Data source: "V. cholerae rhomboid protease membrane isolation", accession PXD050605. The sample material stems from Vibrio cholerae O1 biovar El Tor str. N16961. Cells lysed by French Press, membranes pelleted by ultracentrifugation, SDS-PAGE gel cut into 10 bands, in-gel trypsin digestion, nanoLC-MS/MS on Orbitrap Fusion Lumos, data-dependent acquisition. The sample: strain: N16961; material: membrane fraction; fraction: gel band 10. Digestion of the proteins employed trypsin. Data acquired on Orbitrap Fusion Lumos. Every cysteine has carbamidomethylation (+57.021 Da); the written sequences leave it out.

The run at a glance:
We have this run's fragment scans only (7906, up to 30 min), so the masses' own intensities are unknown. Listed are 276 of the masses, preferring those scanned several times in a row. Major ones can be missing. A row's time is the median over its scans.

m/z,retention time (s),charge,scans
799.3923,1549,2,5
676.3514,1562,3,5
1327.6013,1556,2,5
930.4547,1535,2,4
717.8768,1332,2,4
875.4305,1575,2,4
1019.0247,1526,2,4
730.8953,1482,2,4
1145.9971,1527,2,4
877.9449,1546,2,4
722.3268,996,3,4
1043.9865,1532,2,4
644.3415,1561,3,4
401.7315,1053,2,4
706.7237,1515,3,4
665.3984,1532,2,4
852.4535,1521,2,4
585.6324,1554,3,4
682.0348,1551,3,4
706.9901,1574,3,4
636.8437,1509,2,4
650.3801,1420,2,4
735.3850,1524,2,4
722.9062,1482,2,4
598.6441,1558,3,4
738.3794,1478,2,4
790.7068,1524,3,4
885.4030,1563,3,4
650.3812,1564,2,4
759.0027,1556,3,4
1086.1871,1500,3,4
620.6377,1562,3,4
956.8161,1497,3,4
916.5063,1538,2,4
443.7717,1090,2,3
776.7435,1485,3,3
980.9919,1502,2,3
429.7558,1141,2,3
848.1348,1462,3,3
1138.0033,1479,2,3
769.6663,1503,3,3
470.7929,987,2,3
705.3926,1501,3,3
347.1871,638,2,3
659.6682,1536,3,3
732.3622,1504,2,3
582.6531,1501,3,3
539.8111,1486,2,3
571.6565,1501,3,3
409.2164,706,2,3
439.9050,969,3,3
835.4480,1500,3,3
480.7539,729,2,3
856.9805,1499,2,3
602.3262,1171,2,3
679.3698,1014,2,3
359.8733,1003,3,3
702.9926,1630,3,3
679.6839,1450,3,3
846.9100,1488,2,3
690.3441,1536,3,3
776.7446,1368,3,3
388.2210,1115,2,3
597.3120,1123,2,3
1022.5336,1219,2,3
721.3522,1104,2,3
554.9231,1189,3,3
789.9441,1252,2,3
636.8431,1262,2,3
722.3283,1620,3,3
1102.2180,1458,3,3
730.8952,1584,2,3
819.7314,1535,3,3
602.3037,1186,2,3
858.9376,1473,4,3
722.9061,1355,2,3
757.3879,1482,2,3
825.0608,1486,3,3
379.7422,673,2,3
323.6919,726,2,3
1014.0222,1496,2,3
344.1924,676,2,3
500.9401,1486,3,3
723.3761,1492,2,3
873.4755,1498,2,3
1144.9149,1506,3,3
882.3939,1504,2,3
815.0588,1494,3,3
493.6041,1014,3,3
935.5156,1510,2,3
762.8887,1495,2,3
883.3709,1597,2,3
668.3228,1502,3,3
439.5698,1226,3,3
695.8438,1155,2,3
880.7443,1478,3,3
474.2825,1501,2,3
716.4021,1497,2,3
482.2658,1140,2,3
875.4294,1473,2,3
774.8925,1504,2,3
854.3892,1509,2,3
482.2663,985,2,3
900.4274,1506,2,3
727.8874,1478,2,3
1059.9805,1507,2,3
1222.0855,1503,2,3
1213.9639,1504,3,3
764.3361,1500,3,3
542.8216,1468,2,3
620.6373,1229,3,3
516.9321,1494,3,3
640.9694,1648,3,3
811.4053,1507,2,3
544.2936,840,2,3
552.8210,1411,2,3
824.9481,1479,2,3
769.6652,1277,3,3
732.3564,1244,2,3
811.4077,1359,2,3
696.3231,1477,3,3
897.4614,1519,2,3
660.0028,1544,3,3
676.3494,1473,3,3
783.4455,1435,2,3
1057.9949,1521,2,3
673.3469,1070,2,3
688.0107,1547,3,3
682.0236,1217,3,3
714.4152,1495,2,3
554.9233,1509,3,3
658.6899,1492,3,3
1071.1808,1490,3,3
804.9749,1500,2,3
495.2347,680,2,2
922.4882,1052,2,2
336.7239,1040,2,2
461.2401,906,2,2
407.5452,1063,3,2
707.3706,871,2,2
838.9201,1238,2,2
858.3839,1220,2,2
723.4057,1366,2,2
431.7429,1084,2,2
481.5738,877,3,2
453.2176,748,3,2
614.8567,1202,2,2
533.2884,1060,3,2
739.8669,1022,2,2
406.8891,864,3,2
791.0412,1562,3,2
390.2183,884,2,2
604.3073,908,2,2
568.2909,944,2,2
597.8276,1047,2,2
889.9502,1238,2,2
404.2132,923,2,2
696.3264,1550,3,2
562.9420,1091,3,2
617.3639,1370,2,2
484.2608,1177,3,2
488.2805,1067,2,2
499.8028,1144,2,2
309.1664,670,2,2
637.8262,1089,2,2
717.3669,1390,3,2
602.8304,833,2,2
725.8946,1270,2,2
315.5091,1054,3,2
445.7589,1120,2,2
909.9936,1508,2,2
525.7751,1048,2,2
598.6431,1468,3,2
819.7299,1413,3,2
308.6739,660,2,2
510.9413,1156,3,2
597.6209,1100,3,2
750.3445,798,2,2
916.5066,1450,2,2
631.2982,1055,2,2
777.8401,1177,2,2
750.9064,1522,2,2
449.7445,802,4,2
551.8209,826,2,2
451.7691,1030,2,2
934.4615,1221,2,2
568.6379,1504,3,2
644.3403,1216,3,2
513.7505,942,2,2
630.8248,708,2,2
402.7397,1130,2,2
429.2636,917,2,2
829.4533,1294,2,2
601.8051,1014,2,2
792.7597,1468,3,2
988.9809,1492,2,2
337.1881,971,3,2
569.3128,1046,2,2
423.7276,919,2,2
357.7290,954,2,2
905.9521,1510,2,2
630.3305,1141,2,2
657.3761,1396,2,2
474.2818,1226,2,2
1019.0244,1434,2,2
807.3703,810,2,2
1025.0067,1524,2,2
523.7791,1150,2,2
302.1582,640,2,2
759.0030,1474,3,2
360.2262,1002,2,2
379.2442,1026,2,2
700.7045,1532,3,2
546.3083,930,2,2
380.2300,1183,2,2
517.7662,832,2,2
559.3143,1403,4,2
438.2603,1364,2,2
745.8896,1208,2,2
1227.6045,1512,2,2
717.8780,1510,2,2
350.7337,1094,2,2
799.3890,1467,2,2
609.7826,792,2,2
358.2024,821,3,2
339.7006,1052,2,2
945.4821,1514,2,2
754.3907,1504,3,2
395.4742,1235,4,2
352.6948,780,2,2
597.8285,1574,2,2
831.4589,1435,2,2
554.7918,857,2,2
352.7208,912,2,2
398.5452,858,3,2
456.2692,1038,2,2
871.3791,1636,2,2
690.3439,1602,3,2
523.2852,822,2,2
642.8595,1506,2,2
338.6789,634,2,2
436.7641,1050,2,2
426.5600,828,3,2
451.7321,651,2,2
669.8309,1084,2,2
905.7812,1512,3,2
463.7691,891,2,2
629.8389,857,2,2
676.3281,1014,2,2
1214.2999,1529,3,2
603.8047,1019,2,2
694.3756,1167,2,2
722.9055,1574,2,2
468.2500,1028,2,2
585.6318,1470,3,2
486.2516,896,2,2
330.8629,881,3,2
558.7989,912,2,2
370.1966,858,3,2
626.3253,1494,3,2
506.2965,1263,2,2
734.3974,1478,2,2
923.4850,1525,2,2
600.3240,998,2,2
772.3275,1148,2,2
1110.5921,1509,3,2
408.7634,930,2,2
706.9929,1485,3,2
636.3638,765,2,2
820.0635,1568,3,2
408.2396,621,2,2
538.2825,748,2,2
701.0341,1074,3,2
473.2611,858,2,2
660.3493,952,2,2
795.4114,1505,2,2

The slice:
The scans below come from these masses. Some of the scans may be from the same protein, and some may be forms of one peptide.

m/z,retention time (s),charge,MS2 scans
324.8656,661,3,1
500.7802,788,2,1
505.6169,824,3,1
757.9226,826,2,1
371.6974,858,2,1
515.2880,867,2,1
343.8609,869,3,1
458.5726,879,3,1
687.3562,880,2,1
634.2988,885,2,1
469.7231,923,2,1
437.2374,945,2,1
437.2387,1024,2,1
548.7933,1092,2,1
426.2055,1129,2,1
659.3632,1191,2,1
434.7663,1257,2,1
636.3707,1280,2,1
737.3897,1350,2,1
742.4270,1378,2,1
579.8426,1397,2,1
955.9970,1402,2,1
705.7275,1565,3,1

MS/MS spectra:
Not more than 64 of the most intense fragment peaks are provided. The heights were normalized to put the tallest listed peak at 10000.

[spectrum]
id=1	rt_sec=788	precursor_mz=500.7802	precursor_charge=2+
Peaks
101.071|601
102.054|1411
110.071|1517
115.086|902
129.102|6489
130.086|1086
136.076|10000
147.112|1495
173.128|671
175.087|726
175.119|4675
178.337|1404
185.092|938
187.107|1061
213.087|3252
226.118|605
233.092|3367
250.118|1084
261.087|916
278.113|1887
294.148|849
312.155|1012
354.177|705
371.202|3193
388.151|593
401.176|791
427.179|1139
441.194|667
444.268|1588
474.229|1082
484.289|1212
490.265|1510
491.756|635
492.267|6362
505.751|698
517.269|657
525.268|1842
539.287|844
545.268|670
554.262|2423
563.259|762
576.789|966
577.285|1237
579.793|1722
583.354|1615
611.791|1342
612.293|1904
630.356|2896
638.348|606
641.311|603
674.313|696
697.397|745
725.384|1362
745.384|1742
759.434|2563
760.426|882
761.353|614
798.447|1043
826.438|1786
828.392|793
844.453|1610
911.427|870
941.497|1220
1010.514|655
Peaks accounted for: 175.119 y1 +R, 517.269 y4 +VNE, 630.356 y5 +I, 745.384 y6 +D, 844.453 y7 +V, 371.202 b3 +RVD, 484.289 b4 +I, 583.354 b5 +V, 697.397 b6 +N, 826.438 b7 +E, 401.176 y3-NH3, 354.177 b3-NH3, 798.447 a7, 492.267 parent-NH3^2, 102.054 immonium E
Ranked matches:
#1 RVDIVNER [99%]

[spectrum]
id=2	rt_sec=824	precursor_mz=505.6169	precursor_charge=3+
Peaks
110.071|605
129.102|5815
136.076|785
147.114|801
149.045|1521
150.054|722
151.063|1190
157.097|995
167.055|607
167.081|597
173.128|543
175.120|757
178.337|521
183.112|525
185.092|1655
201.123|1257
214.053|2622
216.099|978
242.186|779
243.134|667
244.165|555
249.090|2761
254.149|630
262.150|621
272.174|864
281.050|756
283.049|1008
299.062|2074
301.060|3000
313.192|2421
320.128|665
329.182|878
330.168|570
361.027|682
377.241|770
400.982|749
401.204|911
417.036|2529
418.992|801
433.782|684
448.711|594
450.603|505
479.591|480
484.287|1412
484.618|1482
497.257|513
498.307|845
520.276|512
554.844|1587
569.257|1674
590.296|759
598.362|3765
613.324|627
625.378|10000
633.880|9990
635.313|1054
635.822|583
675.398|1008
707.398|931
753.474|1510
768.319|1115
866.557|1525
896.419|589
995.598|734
Peaks accounted for: 175.120 y1 +R, 272.174 y2 +P, 625.378 y5 +PQK, 313.192 y5^2, 753.474 y6 +K, 377.241 y6^2, 866.557 y7 +L, 433.782 y7^2, 995.598 y8 +E, 498.307 y8^2, 554.844 y9^2 +L, 598.362 y10^2 +S, 633.880 y11^2 +A, 707.398 y12^2 +M[Oxidation], 249.090 b2 +TM[Oxidation], 320.128 b3 +A, 675.398 y12-CH4SO^2, 185.092 b2-CH4SO, 484.287 parent-CH4SO^3, 173.128 internal-SL-CO, 183.112 internal-SL-H2O, 201.123 internal-SL, 242.186 internal-LK, 243.134 internal-LE, 330.168 internal-SLE, 401.204 internal-ASLE, 484.618 parent-CH4SO^3 iso1
Ranked matches:
#1 TM[Oxidation]ASLELKPQKPR [99%]

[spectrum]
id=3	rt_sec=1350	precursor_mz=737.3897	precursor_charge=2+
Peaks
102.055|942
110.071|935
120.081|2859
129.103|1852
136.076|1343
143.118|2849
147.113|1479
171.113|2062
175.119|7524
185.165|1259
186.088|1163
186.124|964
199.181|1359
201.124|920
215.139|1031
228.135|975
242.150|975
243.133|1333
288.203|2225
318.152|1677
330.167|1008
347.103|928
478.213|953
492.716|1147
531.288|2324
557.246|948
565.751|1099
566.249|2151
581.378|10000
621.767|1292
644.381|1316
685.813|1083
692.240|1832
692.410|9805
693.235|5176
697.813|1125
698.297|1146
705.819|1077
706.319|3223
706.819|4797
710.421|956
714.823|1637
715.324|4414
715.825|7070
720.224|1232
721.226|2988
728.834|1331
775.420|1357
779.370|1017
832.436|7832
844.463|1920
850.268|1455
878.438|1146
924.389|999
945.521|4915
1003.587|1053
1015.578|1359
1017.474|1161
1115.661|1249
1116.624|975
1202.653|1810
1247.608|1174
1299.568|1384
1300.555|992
Peaks accounted for: 175.119 y1 +R, 531.288 y5, 644.381 y6 +I, 775.420 y7 +M, 832.436 y8 +G, 945.521 y9 +I, 1202.653 y12 +SGL
Ranked matches:
#1 GDVSGLIGMIGPTTR [99%]

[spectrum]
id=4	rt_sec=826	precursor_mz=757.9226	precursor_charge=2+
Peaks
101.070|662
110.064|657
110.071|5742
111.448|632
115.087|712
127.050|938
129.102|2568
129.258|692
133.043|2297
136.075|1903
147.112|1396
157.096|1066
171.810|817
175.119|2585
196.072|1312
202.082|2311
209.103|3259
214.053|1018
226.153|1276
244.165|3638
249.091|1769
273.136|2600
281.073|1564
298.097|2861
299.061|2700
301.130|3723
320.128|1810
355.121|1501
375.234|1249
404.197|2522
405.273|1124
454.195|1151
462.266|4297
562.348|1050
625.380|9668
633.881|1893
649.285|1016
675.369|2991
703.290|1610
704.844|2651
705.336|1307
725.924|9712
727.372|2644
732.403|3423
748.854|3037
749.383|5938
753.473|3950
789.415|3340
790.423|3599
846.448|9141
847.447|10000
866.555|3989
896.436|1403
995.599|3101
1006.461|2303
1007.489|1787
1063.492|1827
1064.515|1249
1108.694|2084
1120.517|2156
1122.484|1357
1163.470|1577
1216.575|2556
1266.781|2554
The same neutral mass as scan 2, at another charge and at about the same time. The peaks in common include scan 2's b2, b3, y1, y5, y6, y7, y8 and y11^2.
Peaks accounted for: 175.119 y1 +R, 625.380 y5, 753.473 y6 +K, 866.555 y7 +L, 995.599 y8 +E, 1108.694 y9 +L, 633.881 y11^2 +AS, 249.091 b2 +TM[Oxidation], 320.128 b3 +A, 649.285 b6 +SLE, 725.924 parent-CH4SO^2, 101.070 immonium Q
Ranked matches:
#1 TM[Oxidation]ASLELKPQKPR [99%]

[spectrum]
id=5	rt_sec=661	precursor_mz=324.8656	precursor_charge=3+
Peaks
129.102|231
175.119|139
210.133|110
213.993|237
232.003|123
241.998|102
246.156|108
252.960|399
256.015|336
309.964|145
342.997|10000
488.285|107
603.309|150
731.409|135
Peaks accounted for: 175.119 y1 +R, 246.156 y2 +A, 488.285 y4 +EI, 603.309 y5 +D, 731.409 y6 +K
Ranked matches:
#1 IKKDEIAR [90%]

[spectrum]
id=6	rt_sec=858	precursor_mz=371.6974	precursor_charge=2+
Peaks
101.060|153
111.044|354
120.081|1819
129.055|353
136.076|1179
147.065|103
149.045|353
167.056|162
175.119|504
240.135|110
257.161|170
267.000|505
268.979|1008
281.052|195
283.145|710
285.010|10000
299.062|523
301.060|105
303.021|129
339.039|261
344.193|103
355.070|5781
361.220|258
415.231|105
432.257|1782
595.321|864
Peaks accounted for: no ion series assigned
Ranked matches: no peptide assigned

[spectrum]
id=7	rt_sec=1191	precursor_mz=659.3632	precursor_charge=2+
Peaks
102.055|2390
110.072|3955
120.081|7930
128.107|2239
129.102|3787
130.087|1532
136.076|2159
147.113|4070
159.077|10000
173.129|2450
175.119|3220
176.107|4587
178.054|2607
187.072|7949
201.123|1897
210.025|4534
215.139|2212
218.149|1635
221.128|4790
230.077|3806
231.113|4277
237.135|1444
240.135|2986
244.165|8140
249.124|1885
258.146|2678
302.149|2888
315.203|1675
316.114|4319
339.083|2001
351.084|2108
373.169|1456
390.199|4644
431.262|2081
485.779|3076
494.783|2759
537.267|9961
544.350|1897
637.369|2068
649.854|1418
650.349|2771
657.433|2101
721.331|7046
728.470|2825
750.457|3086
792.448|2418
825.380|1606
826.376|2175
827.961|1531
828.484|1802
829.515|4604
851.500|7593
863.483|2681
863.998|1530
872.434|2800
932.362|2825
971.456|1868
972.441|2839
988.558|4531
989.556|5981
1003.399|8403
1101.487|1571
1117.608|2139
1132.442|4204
Peaks accounted for: 147.113 y1 +K, 218.149 y2 +A, 431.262 y4 +NV, 544.350 y5 +I, 657.433 y6 +L, 728.470 y7 +A, 829.515 y8 +T, 989.556 y9 +C, 1117.608 y11 +GA, 201.123 b2 +LS, 258.146 b3 +G, 129.102 y1-H2O, 130.087 y1-NH3, 240.135 b3-H2O, 173.129 a2
Ranked matches:
#1 LSGACTALINVAK [99%]
Another precursor seems to contribute: NDVHTLTFTLR (2+, m/z 658.85): 175.119 y1, 230.077 b2, 637.369 y5, 750.457 y6, 851.500 y7, 988.558 y8

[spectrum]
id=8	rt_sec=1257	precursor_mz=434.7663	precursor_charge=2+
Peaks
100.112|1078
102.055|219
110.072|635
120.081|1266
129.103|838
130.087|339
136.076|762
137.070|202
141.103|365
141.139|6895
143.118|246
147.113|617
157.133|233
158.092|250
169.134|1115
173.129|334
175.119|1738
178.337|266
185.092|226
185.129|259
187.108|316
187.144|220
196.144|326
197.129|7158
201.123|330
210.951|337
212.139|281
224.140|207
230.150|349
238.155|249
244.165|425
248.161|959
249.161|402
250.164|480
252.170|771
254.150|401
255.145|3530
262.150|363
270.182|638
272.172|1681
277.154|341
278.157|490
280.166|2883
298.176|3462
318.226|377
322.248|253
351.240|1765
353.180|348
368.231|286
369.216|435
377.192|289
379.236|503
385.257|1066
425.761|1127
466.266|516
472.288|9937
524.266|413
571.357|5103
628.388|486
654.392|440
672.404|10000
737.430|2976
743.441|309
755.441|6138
Peaks accounted for: no ion series assigned
Ranked matches: unassigned

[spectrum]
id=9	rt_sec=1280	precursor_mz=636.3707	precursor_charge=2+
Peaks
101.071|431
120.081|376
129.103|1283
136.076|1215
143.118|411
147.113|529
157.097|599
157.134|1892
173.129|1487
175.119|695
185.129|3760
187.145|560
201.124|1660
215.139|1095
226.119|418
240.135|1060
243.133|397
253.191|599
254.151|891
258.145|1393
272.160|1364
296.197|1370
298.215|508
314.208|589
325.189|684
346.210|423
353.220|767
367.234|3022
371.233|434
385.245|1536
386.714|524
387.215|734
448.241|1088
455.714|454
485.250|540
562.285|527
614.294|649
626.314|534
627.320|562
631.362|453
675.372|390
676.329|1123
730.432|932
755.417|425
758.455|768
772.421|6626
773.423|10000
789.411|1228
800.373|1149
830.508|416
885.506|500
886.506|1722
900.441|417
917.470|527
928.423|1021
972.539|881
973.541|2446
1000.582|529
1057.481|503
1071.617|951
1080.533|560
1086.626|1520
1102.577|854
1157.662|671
Peaks accounted for: 175.119 y1 +R, 758.455 y7, 1000.582 y9 +LE, 1071.617 y10 +A, 201.124 b2 +SI, 272.160 b3 +A, 385.245 b4 +L, 254.151 b3-H2O, 367.234 b4-H2O, 173.129 a2
Ranked matches:
#1 SIALENGSILVR [75%]
Another precursor seems to contribute: GVTLLPSSAYQLNSEAQK (3+, m/z 636.00): 147.113 y1, 157.097 b2, 258.145 b3, 346.210 y3, 562.285 y5, 676.329 y6, 789.411 y7, 917.470 y8, 1080.533 y9

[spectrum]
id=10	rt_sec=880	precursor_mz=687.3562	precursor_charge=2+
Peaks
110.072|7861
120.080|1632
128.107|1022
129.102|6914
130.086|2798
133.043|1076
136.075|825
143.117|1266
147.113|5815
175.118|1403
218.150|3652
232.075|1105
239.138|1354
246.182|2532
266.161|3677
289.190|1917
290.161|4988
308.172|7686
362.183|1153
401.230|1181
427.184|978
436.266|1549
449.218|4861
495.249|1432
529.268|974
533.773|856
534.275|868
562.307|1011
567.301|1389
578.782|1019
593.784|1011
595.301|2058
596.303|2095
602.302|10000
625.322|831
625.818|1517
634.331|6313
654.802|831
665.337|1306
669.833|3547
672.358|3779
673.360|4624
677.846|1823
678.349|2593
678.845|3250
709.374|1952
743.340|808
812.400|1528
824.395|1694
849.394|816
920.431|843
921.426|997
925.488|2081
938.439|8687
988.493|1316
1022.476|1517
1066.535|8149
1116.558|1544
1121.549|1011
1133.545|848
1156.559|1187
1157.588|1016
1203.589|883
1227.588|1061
Peaks accounted for: 147.113 y1 +K, 218.150 y2 +A, 289.190 y3 +A, 449.218 y4 +C, 562.307 y5 +I, 709.374 y6 +F, 824.395 y7 +D, 938.439 y8 +N, 1066.535 y9 +K, 533.773 y9^2, 1203.589 y10 +H, 602.302 y10^2, 308.172 b3 +GLH, 436.266 b4 +K, 665.337 b6 +ND, 812.400 b7 +F, 925.488 b8 +I, 1156.559 b10 +CA, 578.782 b10^2, 1227.588 b11 +A, 129.102 y1-H2O, 130.086 y1-NH3, 920.431 y8-H2O, 921.426 y8-NH3, 593.784 y10-NH3^2, 290.161 b3-H2O, 143.117 a2, 678.349 parent-H2O^2, 678.845 parent-NH3^2, 232.075 internal-CA, 266.161 internal-HK, 110.072 immonium H, 120.080 immonium F, 133.043 immonium C(cam), 534.275 y9^2 iso1
Ranked matches:
#1 GLHKNDFICAAK [99%]

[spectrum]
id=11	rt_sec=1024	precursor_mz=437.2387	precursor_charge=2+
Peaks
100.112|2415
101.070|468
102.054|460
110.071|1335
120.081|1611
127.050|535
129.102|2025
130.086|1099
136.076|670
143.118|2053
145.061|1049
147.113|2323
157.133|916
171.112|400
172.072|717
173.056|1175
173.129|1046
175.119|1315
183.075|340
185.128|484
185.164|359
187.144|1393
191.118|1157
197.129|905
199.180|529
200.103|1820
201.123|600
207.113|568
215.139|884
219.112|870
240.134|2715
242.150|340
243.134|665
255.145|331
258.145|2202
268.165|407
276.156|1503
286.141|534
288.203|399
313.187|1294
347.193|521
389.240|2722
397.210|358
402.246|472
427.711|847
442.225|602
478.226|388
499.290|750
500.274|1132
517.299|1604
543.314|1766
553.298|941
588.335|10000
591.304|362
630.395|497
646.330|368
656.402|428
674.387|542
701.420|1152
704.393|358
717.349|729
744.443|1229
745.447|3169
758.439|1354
Peaks accounted for: 147.113 y1 +K, 276.156 y2 +E, 389.240 y3 +L, 517.299 y4 +Q, 588.335 y5 +A, 701.420 y6 +I, 758.439 y7 +G, 173.056 b2 +DG, 286.141 b3 +I, 129.102 y1-H2O, 130.086 y1-NH3, 499.290 y4-H2O, 500.274 y4-NH3, 145.061 a2, 258.145 a3, 242.150 internal-GIA, 313.187 internal-IAQ, 101.070 immonium Q, 102.054 immonium E
Ranked matches:
#1 DGIAQLEK [99%]

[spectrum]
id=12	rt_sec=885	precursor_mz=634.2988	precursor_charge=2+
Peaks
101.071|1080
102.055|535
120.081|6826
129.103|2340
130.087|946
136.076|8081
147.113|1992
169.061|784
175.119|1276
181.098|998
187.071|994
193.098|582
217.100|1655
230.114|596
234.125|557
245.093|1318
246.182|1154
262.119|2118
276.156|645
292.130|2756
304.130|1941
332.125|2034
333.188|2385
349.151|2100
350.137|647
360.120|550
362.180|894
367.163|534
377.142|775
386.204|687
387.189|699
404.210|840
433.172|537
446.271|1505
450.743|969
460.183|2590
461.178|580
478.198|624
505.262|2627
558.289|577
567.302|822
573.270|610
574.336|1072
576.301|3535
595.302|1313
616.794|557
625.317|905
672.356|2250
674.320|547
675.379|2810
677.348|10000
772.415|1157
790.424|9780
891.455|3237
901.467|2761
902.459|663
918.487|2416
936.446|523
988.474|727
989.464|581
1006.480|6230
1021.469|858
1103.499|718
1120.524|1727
Peaks accounted for: 175.119 y1 +R, 333.188 y3 +SA, 446.271 y4 +I, 574.336 y5 +Q, 675.379 y6 +T, 891.455 y8 +TD, 1006.480 y9 +D, 1120.524 y10 +N, 262.119 b2 +FN, 377.142 b3 +D, 478.198 b4 +T, 387.189 y7-NH3^2, 988.474 y9-H2O, 1103.499 y10-NH3, 245.093 b2-NH3, 360.120 b3-NH3, 460.183 b4-H2O, 234.125 a2, 349.151 a3, 101.071 immonium Q, 120.081 immonium F
Ranked matches:
#1 FNDTDTQISAR [99%]
Another precursor seems to contribute: EGYQLTATQEK (2+, m/z 634.31): 147.113 y1, 187.071 b2, 276.156 y2, 350.137 b3, 505.262 y4, 576.301 y5, 677.348 y6, 918.487 y8

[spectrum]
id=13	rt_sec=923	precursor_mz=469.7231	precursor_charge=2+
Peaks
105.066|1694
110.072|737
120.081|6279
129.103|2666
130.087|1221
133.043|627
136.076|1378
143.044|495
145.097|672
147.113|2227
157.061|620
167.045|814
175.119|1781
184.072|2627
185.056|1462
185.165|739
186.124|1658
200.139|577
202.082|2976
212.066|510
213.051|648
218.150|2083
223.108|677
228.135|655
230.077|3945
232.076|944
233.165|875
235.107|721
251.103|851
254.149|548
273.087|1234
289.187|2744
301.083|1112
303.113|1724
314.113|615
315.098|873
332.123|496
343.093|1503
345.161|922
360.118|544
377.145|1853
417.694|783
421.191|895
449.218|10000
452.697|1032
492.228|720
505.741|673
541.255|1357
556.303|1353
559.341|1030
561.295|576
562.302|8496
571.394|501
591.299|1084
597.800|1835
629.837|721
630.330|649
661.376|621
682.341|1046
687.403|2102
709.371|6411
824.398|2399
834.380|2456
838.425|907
Against scan 10, this peptide measures about 435.27 Da lighter. The peaks in common include scan 10's y1, y2, y3, y4, y5, y6 and y7. Moved by the same mass: that scan's b6 to 230.077 (b2 here).
Peaks accounted for: 147.113 y1 +K, 218.150 y2 +A, 289.187 y3 +A, 449.218 y4 +C, 562.302 y5 +I, 709.371 y6 +F, 824.398 y7 +D, 230.077 b2 +ND, 377.145 b3 +F, 129.103 y1-H2O, 130.087 y1-NH3, 200.139 y2-H2O, 212.066 b2-H2O, 213.051 b2-NH3, 360.118 b3-NH3, 202.082 a2, 232.076 internal-CA, 303.113 internal-CAA, 345.161 internal-ICA, 421.191 internal-FIC, 492.228 internal-FICA, 120.081 immonium F, 133.043 immonium C(cam)
Ranked matches:
#1 NDFICAAK [99%]

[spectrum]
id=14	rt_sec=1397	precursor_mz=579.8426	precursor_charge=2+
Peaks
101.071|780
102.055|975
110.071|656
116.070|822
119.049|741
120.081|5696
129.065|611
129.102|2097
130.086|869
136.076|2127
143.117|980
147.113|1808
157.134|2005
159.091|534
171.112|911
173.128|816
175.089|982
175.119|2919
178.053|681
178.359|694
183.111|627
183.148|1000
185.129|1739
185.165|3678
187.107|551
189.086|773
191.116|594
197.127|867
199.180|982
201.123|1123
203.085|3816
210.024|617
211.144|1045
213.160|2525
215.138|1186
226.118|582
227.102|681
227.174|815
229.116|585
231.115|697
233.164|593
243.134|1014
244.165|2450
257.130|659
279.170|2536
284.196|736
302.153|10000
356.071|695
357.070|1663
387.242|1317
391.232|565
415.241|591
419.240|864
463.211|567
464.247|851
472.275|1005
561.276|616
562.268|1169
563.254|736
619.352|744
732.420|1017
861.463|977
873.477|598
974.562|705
Peaks accounted for: 147.113 y1 +K, 472.275 y4 +PDL, 619.352 y5 +F, 732.420 y6 +I, 861.463 y7 +E, 974.562 y8 +I, 185.129 b2 +AI, 129.102 y1-H2O, 130.086 y1-NH3, 157.134 a2, 102.055 immonium E, 120.081 immonium F
Ranked matches:
#1 AIIEIFPDLK [99%]

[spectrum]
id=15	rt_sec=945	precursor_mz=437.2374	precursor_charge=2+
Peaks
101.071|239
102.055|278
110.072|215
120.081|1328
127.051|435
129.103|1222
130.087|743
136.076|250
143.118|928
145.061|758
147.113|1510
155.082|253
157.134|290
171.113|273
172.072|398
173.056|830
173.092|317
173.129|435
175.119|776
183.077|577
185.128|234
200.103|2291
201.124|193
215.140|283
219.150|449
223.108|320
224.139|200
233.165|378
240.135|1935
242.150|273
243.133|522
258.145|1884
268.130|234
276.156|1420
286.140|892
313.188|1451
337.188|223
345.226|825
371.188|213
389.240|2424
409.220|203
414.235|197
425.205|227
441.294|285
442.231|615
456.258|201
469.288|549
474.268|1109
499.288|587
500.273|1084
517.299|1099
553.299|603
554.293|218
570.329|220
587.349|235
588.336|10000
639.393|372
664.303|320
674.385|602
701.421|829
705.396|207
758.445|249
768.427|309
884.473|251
Same precursor as scan 11. The peaks in common include that scan's b3, y1, y2, y3, y4, y5, y6 and y7.
Peaks accounted for: 147.113 y1 +K, 276.156 y2 +E, 389.240 y3 +L, 517.299 y4 +Q, 588.336 y5 +A, 701.421 y6 +I, 758.445 y7 +G, 173.056 b2 +DG, 286.140 b3 +I, 129.103 y1-H2O, 130.087 y1-NH3, 499.288 y4-H2O, 500.273 y4-NH3, 570.329 y5-H2O, 268.130 b3-H2O, 145.061 a2, 258.145 a3, 143.118 internal-GI-CO, 157.134 internal-IA-CO, 171.113 internal-GI, 185.128 internal-IA, 200.103 internal-AQ, 215.140 internal-LE-CO, 242.150 internal-QL, 243.133 internal-LE, 313.188 internal-IAQ, 442.231 internal-AQLE, 101.071 immonium Q, 102.055 immonium E
Ranked matches:
#1 DGIAQLEK [99%]
Another precursor seems to contribute: EASLEGLR (2+, m/z 437.74): 175.119 y1, 345.226 y3, 474.268 y4, 587.349 y5, 674.385 y6

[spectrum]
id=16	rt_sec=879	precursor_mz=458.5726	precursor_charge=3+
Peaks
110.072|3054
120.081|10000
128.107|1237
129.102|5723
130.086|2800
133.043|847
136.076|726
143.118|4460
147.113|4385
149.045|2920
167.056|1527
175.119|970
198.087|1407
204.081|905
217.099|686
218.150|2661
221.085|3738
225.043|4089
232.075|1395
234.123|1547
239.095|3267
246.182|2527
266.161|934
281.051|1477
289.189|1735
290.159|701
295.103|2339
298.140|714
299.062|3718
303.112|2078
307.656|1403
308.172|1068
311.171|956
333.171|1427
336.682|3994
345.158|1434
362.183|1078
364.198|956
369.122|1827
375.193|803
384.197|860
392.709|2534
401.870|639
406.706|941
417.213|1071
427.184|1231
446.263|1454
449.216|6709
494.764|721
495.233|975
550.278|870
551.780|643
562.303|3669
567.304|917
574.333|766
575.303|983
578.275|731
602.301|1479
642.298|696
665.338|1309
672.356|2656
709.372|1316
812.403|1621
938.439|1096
The same neutral mass as scan 10, at another charge and at about the same time. The peaks in common include that scan's y1, y2, y3, y4, y5, y6, y8 and y10^2.
Peaks accounted for: 147.113 y1 +K, 218.150 y2 +A, 289.189 y3 +A, 449.216 y4 +C, 562.303 y5 +I, 709.372 y6 +F, 938.439 y8 +ND, 602.301 y10^2 +HK, 401.870 y10^3, 308.172 b3 +GLH, 665.338 b6 +KND, 333.171 b6^2, 812.403 b7 +F, 406.706 b7^2, 129.102 y1-H2O, 130.086 y1-NH3, 290.159 b3-H2O, 143.118 a2, 204.081 internal-CA-CO, 232.075 internal-CA, 266.161 internal-HK, 303.112 internal-CAA, 345.158 internal-ICA, 495.233 internal-HKND, 110.072 immonium H, 120.081 immonium F, 133.043 immonium C(cam)
Ranked matches:
#1 GLHKNDFICAAK [99%]

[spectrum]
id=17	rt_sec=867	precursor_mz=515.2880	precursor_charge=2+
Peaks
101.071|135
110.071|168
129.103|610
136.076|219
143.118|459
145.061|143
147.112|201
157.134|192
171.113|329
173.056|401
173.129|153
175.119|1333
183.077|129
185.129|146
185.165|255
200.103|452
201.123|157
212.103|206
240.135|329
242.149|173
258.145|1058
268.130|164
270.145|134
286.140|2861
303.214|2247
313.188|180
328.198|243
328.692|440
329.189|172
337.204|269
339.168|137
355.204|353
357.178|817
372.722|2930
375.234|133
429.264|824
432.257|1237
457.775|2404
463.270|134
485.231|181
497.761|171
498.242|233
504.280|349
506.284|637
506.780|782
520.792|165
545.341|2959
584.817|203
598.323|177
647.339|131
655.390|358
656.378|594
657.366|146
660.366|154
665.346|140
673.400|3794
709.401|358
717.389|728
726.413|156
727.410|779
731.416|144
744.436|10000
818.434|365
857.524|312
Against scan 11, the neutral mass is about 156.10 Da heavier. Shared peaks include scan 11's b2 and b3. Shifted by that mass: that scan's y1 to 303.214 (y2 here), y2 to 432.257 (y3 here), y3 to 545.341 (y4 here), y4 to 673.400 (y5 here), y5 to 744.436 (y6 here).
Peaks accounted for: 175.119 y1 +R, 303.214 y2 +K, 432.257 y3 +E, 545.341 y4 +L, 673.400 y5 +Q, 337.204 y5^2, 744.436 y6 +A, 372.722 y6^2, 857.524 y7 +I, 429.264 y7^2, 457.775 y8^2 +G, 173.056 b2 +DG, 286.140 b3 +I, 357.178 b4 +A, 485.231 b5 +Q, 598.323 b6 +L, 655.390 y5-H2O, 656.378 y5-NH3, 328.198 y5-H2O^2, 328.692 y5-NH3^2, 727.410 y6-NH3, 268.130 b3-H2O, 339.168 b4-H2O, 145.061 a2, 258.145 a3, 506.284 parent-H2O^2, 506.780 parent-NH3^2, 143.118 internal-GI-CO, 157.134 internal-IA-CO, 171.113 internal-GI, 185.129 internal-IA, 200.103 internal-AQ, 242.149 internal-QL, 313.188 internal-IAQ, 101.071 immonium Q
Ranked matches:
#1 DGIAQLEKR [99%]
Another precursor seems to contribute: NPTGGVESLR (2+, m/z 515.27): 212.103 b2, 375.234 y3, 504.280 y4, 660.366 y6, 717.389 y7, 818.434 y8

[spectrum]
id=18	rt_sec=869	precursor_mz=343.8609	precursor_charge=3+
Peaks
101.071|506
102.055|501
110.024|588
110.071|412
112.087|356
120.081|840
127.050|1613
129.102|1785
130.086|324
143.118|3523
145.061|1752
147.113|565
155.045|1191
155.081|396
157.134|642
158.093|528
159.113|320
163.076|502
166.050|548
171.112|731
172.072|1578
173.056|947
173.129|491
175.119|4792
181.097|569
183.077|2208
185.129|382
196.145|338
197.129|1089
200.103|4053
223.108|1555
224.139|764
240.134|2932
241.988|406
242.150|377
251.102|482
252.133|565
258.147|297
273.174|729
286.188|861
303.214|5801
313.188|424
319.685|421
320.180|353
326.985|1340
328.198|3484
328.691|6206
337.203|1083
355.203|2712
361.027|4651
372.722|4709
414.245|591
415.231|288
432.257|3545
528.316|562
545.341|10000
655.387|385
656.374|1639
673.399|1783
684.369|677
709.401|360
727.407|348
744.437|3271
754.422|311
Same neutral mass as scan 17, in a different charge state and at about the same time. The peaks in common include scan 17's y1, y2, y3, y4, y5, y5^2, y6 and y6^2.
Peaks accounted for: 175.119 y1 +R, 303.214 y2 +K, 432.257 y3 +E, 545.341 y4 +L, 273.174 y4^2, 673.399 y5 +Q, 337.203 y5^2, 744.437 y6 +A, 372.722 y6^2, 173.056 b2 +DG, 158.093 y1-NH3, 286.188 y2-NH3, 414.245 y3-H2O, 415.231 y3-NH3, 528.316 y4-NH3, 655.387 y5-H2O, 656.374 y5-NH3, 328.198 y5-H2O^2, 328.691 y5-NH3^2, 727.407 y6-NH3, 155.045 b2-H2O, 145.061 a2, 258.147 a3, 143.118 internal-GI-CO, 157.134 internal-IA-CO, 171.112 internal-GI, 185.129 internal-IA, 200.103 internal-AQ, 242.150 internal-QL, 313.188 internal-IAQ, 101.071 immonium Q, 102.055 immonium E, 112.087 immonium R-NH3
Ranked matches:
#1 DGIAQLEKR [99%]

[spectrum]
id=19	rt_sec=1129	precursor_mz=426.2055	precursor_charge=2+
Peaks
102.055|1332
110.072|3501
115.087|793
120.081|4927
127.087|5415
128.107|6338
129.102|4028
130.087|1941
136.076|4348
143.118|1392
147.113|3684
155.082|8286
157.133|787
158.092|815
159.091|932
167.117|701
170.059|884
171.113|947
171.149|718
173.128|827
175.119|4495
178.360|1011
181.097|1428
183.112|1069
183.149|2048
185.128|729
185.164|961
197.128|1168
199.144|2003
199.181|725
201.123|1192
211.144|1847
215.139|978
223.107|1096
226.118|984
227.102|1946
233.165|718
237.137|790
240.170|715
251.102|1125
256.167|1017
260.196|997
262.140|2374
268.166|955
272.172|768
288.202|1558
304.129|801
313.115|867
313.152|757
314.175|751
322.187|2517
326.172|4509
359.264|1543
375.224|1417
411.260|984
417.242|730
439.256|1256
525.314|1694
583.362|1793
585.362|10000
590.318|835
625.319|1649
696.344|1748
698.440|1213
Peaks accounted for: no ion series assigned
Ranked matches: unidentified

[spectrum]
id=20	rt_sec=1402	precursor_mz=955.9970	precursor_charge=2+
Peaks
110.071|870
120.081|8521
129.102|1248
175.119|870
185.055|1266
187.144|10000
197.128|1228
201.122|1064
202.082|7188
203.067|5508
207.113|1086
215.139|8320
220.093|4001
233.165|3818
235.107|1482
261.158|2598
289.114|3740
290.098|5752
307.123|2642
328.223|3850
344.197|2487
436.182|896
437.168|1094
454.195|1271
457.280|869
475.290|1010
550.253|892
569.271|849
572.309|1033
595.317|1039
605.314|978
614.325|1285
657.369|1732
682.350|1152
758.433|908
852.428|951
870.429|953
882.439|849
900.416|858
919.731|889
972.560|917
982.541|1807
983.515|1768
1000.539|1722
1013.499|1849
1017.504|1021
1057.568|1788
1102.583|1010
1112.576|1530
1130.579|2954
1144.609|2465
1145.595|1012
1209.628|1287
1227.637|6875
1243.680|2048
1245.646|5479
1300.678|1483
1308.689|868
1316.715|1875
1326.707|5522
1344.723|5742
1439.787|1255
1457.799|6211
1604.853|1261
Peaks accounted for: 220.093 y2 +NS, 307.123 y3 +S, 454.195 y4 +F, 215.139 b2 +TI, 328.223 b3 +L, 475.290 b4 +F, 1000.539 b9, 1057.568 b10 +G, 1144.609 b11 +S, 1245.646 b12 +T, 1344.723 b13 +V, 1457.799 b14 +L, 1604.853 b15 +F, 202.082 y2-H2O, 203.067 y2-NH3, 289.114 y3-H2O, 290.098 y3-NH3, 436.182 y4-H2O, 437.168 y4-NH3, 550.253 y5-NH3, 197.128 b2-H2O, 457.280 b4-H2O, 982.541 b9-H2O, 1227.637 b12-H2O, 614.325 b12-H2O^2, 1326.707 b13-H2O, 1439.787 b14-H2O, 187.144 a2, 1316.715 a13, 201.122 internal-SL, 207.113 internal-FS-CO, 233.165 internal-LF-CO, 235.107 internal-FS, 261.158 internal-LF, 110.071 immonium H, 120.081 immonium F
Ranked matches:
#1 TILFTSLSHGSTVLFSNS [99%]

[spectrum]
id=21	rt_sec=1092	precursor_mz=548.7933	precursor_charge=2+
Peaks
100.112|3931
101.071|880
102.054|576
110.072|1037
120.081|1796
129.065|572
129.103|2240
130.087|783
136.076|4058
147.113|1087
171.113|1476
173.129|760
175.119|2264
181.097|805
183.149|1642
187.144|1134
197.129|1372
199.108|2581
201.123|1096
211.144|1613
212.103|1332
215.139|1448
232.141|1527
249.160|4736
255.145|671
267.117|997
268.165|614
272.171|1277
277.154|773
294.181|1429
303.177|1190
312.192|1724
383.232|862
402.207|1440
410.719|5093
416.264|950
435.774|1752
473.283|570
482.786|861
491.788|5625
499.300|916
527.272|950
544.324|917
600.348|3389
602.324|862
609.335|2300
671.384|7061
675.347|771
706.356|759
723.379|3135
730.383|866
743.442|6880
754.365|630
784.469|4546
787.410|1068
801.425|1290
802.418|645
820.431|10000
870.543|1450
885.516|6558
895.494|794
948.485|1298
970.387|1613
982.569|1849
Peaks accounted for: 175.119 y1 +R, 609.335 y5, 723.379 y6 +N, 820.431 y7 +P, 410.719 y7^2, 277.154 b2 +YL, 706.356 y6-NH3, 802.418 y7-H2O, 402.207 y7-NH3^2, 249.160 a2, 136.076 immonium Y
Ranked matches:
#1 YLPNGTYLR [75%]
Another precursor seems to contribute: IPTIATQVPR (2+, m/z 548.33): 211.144 b2, 272.171 y2, 312.192 b3, 499.300 y4, 600.348 y5, 671.384 y6, 784.469 y7, 885.516 y8, 982.569 y9

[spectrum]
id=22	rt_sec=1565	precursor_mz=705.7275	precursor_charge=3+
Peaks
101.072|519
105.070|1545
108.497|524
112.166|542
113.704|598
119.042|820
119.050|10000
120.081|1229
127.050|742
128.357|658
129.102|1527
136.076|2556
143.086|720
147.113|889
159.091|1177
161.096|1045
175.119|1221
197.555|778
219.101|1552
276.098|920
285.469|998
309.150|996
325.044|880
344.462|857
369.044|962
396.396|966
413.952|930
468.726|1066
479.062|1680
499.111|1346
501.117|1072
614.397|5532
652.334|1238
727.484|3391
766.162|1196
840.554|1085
Peaks accounted for: no ion series assigned
Ranked matches: none found

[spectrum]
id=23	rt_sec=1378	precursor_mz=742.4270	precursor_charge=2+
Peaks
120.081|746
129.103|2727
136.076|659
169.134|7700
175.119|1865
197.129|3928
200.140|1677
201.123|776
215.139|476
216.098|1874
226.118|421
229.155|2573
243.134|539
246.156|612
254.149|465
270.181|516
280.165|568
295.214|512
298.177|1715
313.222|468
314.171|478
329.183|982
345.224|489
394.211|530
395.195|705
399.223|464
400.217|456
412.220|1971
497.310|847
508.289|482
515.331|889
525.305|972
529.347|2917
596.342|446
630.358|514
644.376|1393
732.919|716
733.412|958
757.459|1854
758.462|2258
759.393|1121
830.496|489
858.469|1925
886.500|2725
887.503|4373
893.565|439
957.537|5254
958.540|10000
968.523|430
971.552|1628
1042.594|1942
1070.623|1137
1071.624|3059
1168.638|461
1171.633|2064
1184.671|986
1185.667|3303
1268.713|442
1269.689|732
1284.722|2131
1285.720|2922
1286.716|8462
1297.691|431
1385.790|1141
Peaks accounted for: 175.119 y1 +R, 515.331 y4 +LVQ, 630.358 y5 +D, 759.393 y6 +E, 858.469 y7 +V, 971.552 y8 +L, 1042.594 y9 +A, 1171.633 y10 +E, 1284.722 y11 +L, 200.140 b2 +AK, 313.222 b3 +L, 295.214 b3-H2O
Ranked matches:
#1 AKLEALVEDLVQR [99%]
Another precursor seems to contribute: PVTNLAELDALVAR (2+, m/z 741.42): 197.129 b2, 246.156 y2, 298.177 b3, 345.224 y3, 412.220 b4, 525.305 b5, 529.347 y5, 596.342 b6, 644.376 y6, 757.459 y7, 886.500 y8, 957.537 y9, 1070.623 y10, 1184.671 y11, 1285.720 y12

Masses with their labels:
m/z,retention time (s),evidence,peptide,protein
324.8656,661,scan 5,IKKDEIAR,Chemotaxis phosphatase CheX-like domain-containing protein (Q9KUY1)
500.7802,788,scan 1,RVDIVNER,toxS
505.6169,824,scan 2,TM[Oxidation]ASLELKPQKPR,Chemotaxis phosphatase CheX-like domain-containing protein (Q9KUY1)
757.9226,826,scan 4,TM[Oxidation]ASLELKPQKPR,Chemotaxis phosphatase CheX-like domain-containing protein (Q9KUY1)
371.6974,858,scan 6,unknown,-
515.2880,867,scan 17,DGIAQLEKR,VC_A0827 (or a close relative)
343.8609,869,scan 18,DGIAQLEKR,VC_A0827 (or a close relative)
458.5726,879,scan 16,GLHKNDFICAAK,VC_A0827 (or a close relative)
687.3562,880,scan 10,GLHKNDFICAAK,VC_A0827 (or a close relative)
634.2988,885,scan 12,FNDTDTQISAR,secD
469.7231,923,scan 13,NDFICAAK,VC_A0827 (or a close relative)
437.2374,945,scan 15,DGIAQLEK,VC_A0827 (or a close relative)
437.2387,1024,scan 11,DGIAQLEK,VC_A0827 (or a close relative)
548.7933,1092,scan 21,YLPNGTYLR (uncertain),"toxS, if the peptide is right"
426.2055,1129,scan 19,unknown,-
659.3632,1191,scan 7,LSGACTALINVAK,VC_1348
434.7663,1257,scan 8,unknown,-
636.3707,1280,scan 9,SIALENGSILVR (uncertain),"secD, if the peptide is right"
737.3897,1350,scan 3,GDVSGLIGMIGPTTR,Chemotaxis phosphatase CheX-like domain-containing protein (Q9KUY1)
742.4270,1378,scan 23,AKLEALVEDLVQR,dnaK
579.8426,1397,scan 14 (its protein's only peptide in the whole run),AIIEIFPDLK,Glyceraldehyde-3-phosphate dehydrogenase (Q9KT36) (rests on one peptide)
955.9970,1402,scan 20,TILFTSLSHGSTVLFSNS,toxS
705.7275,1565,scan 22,unknown,-

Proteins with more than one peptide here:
- Scans 1 and 20: 2 peptides of Transmembrane regulatory protein ToxS (toxS, P24003). These scans cover residues 148-173 of its 173 residues. Scan 21 may belong here too.
- Scans 2, 3, 4 and 5: 3 peptides of Chemotaxis phosphatase CheX-like domain-containing protein (VC_0377, Q9KUY1). These scans cover residues 19-54 of its 153 residues.
- Scans 10, 11, 13, 15, 16, 17 and 18: 4 peptides of Putative pterin-4-alpha-carbinolamine dehydratase (VC_A0827, Q9KLB9). These scans cover residues 38-46 and 93-104 of its 109 residues. Each could also come from a close relative.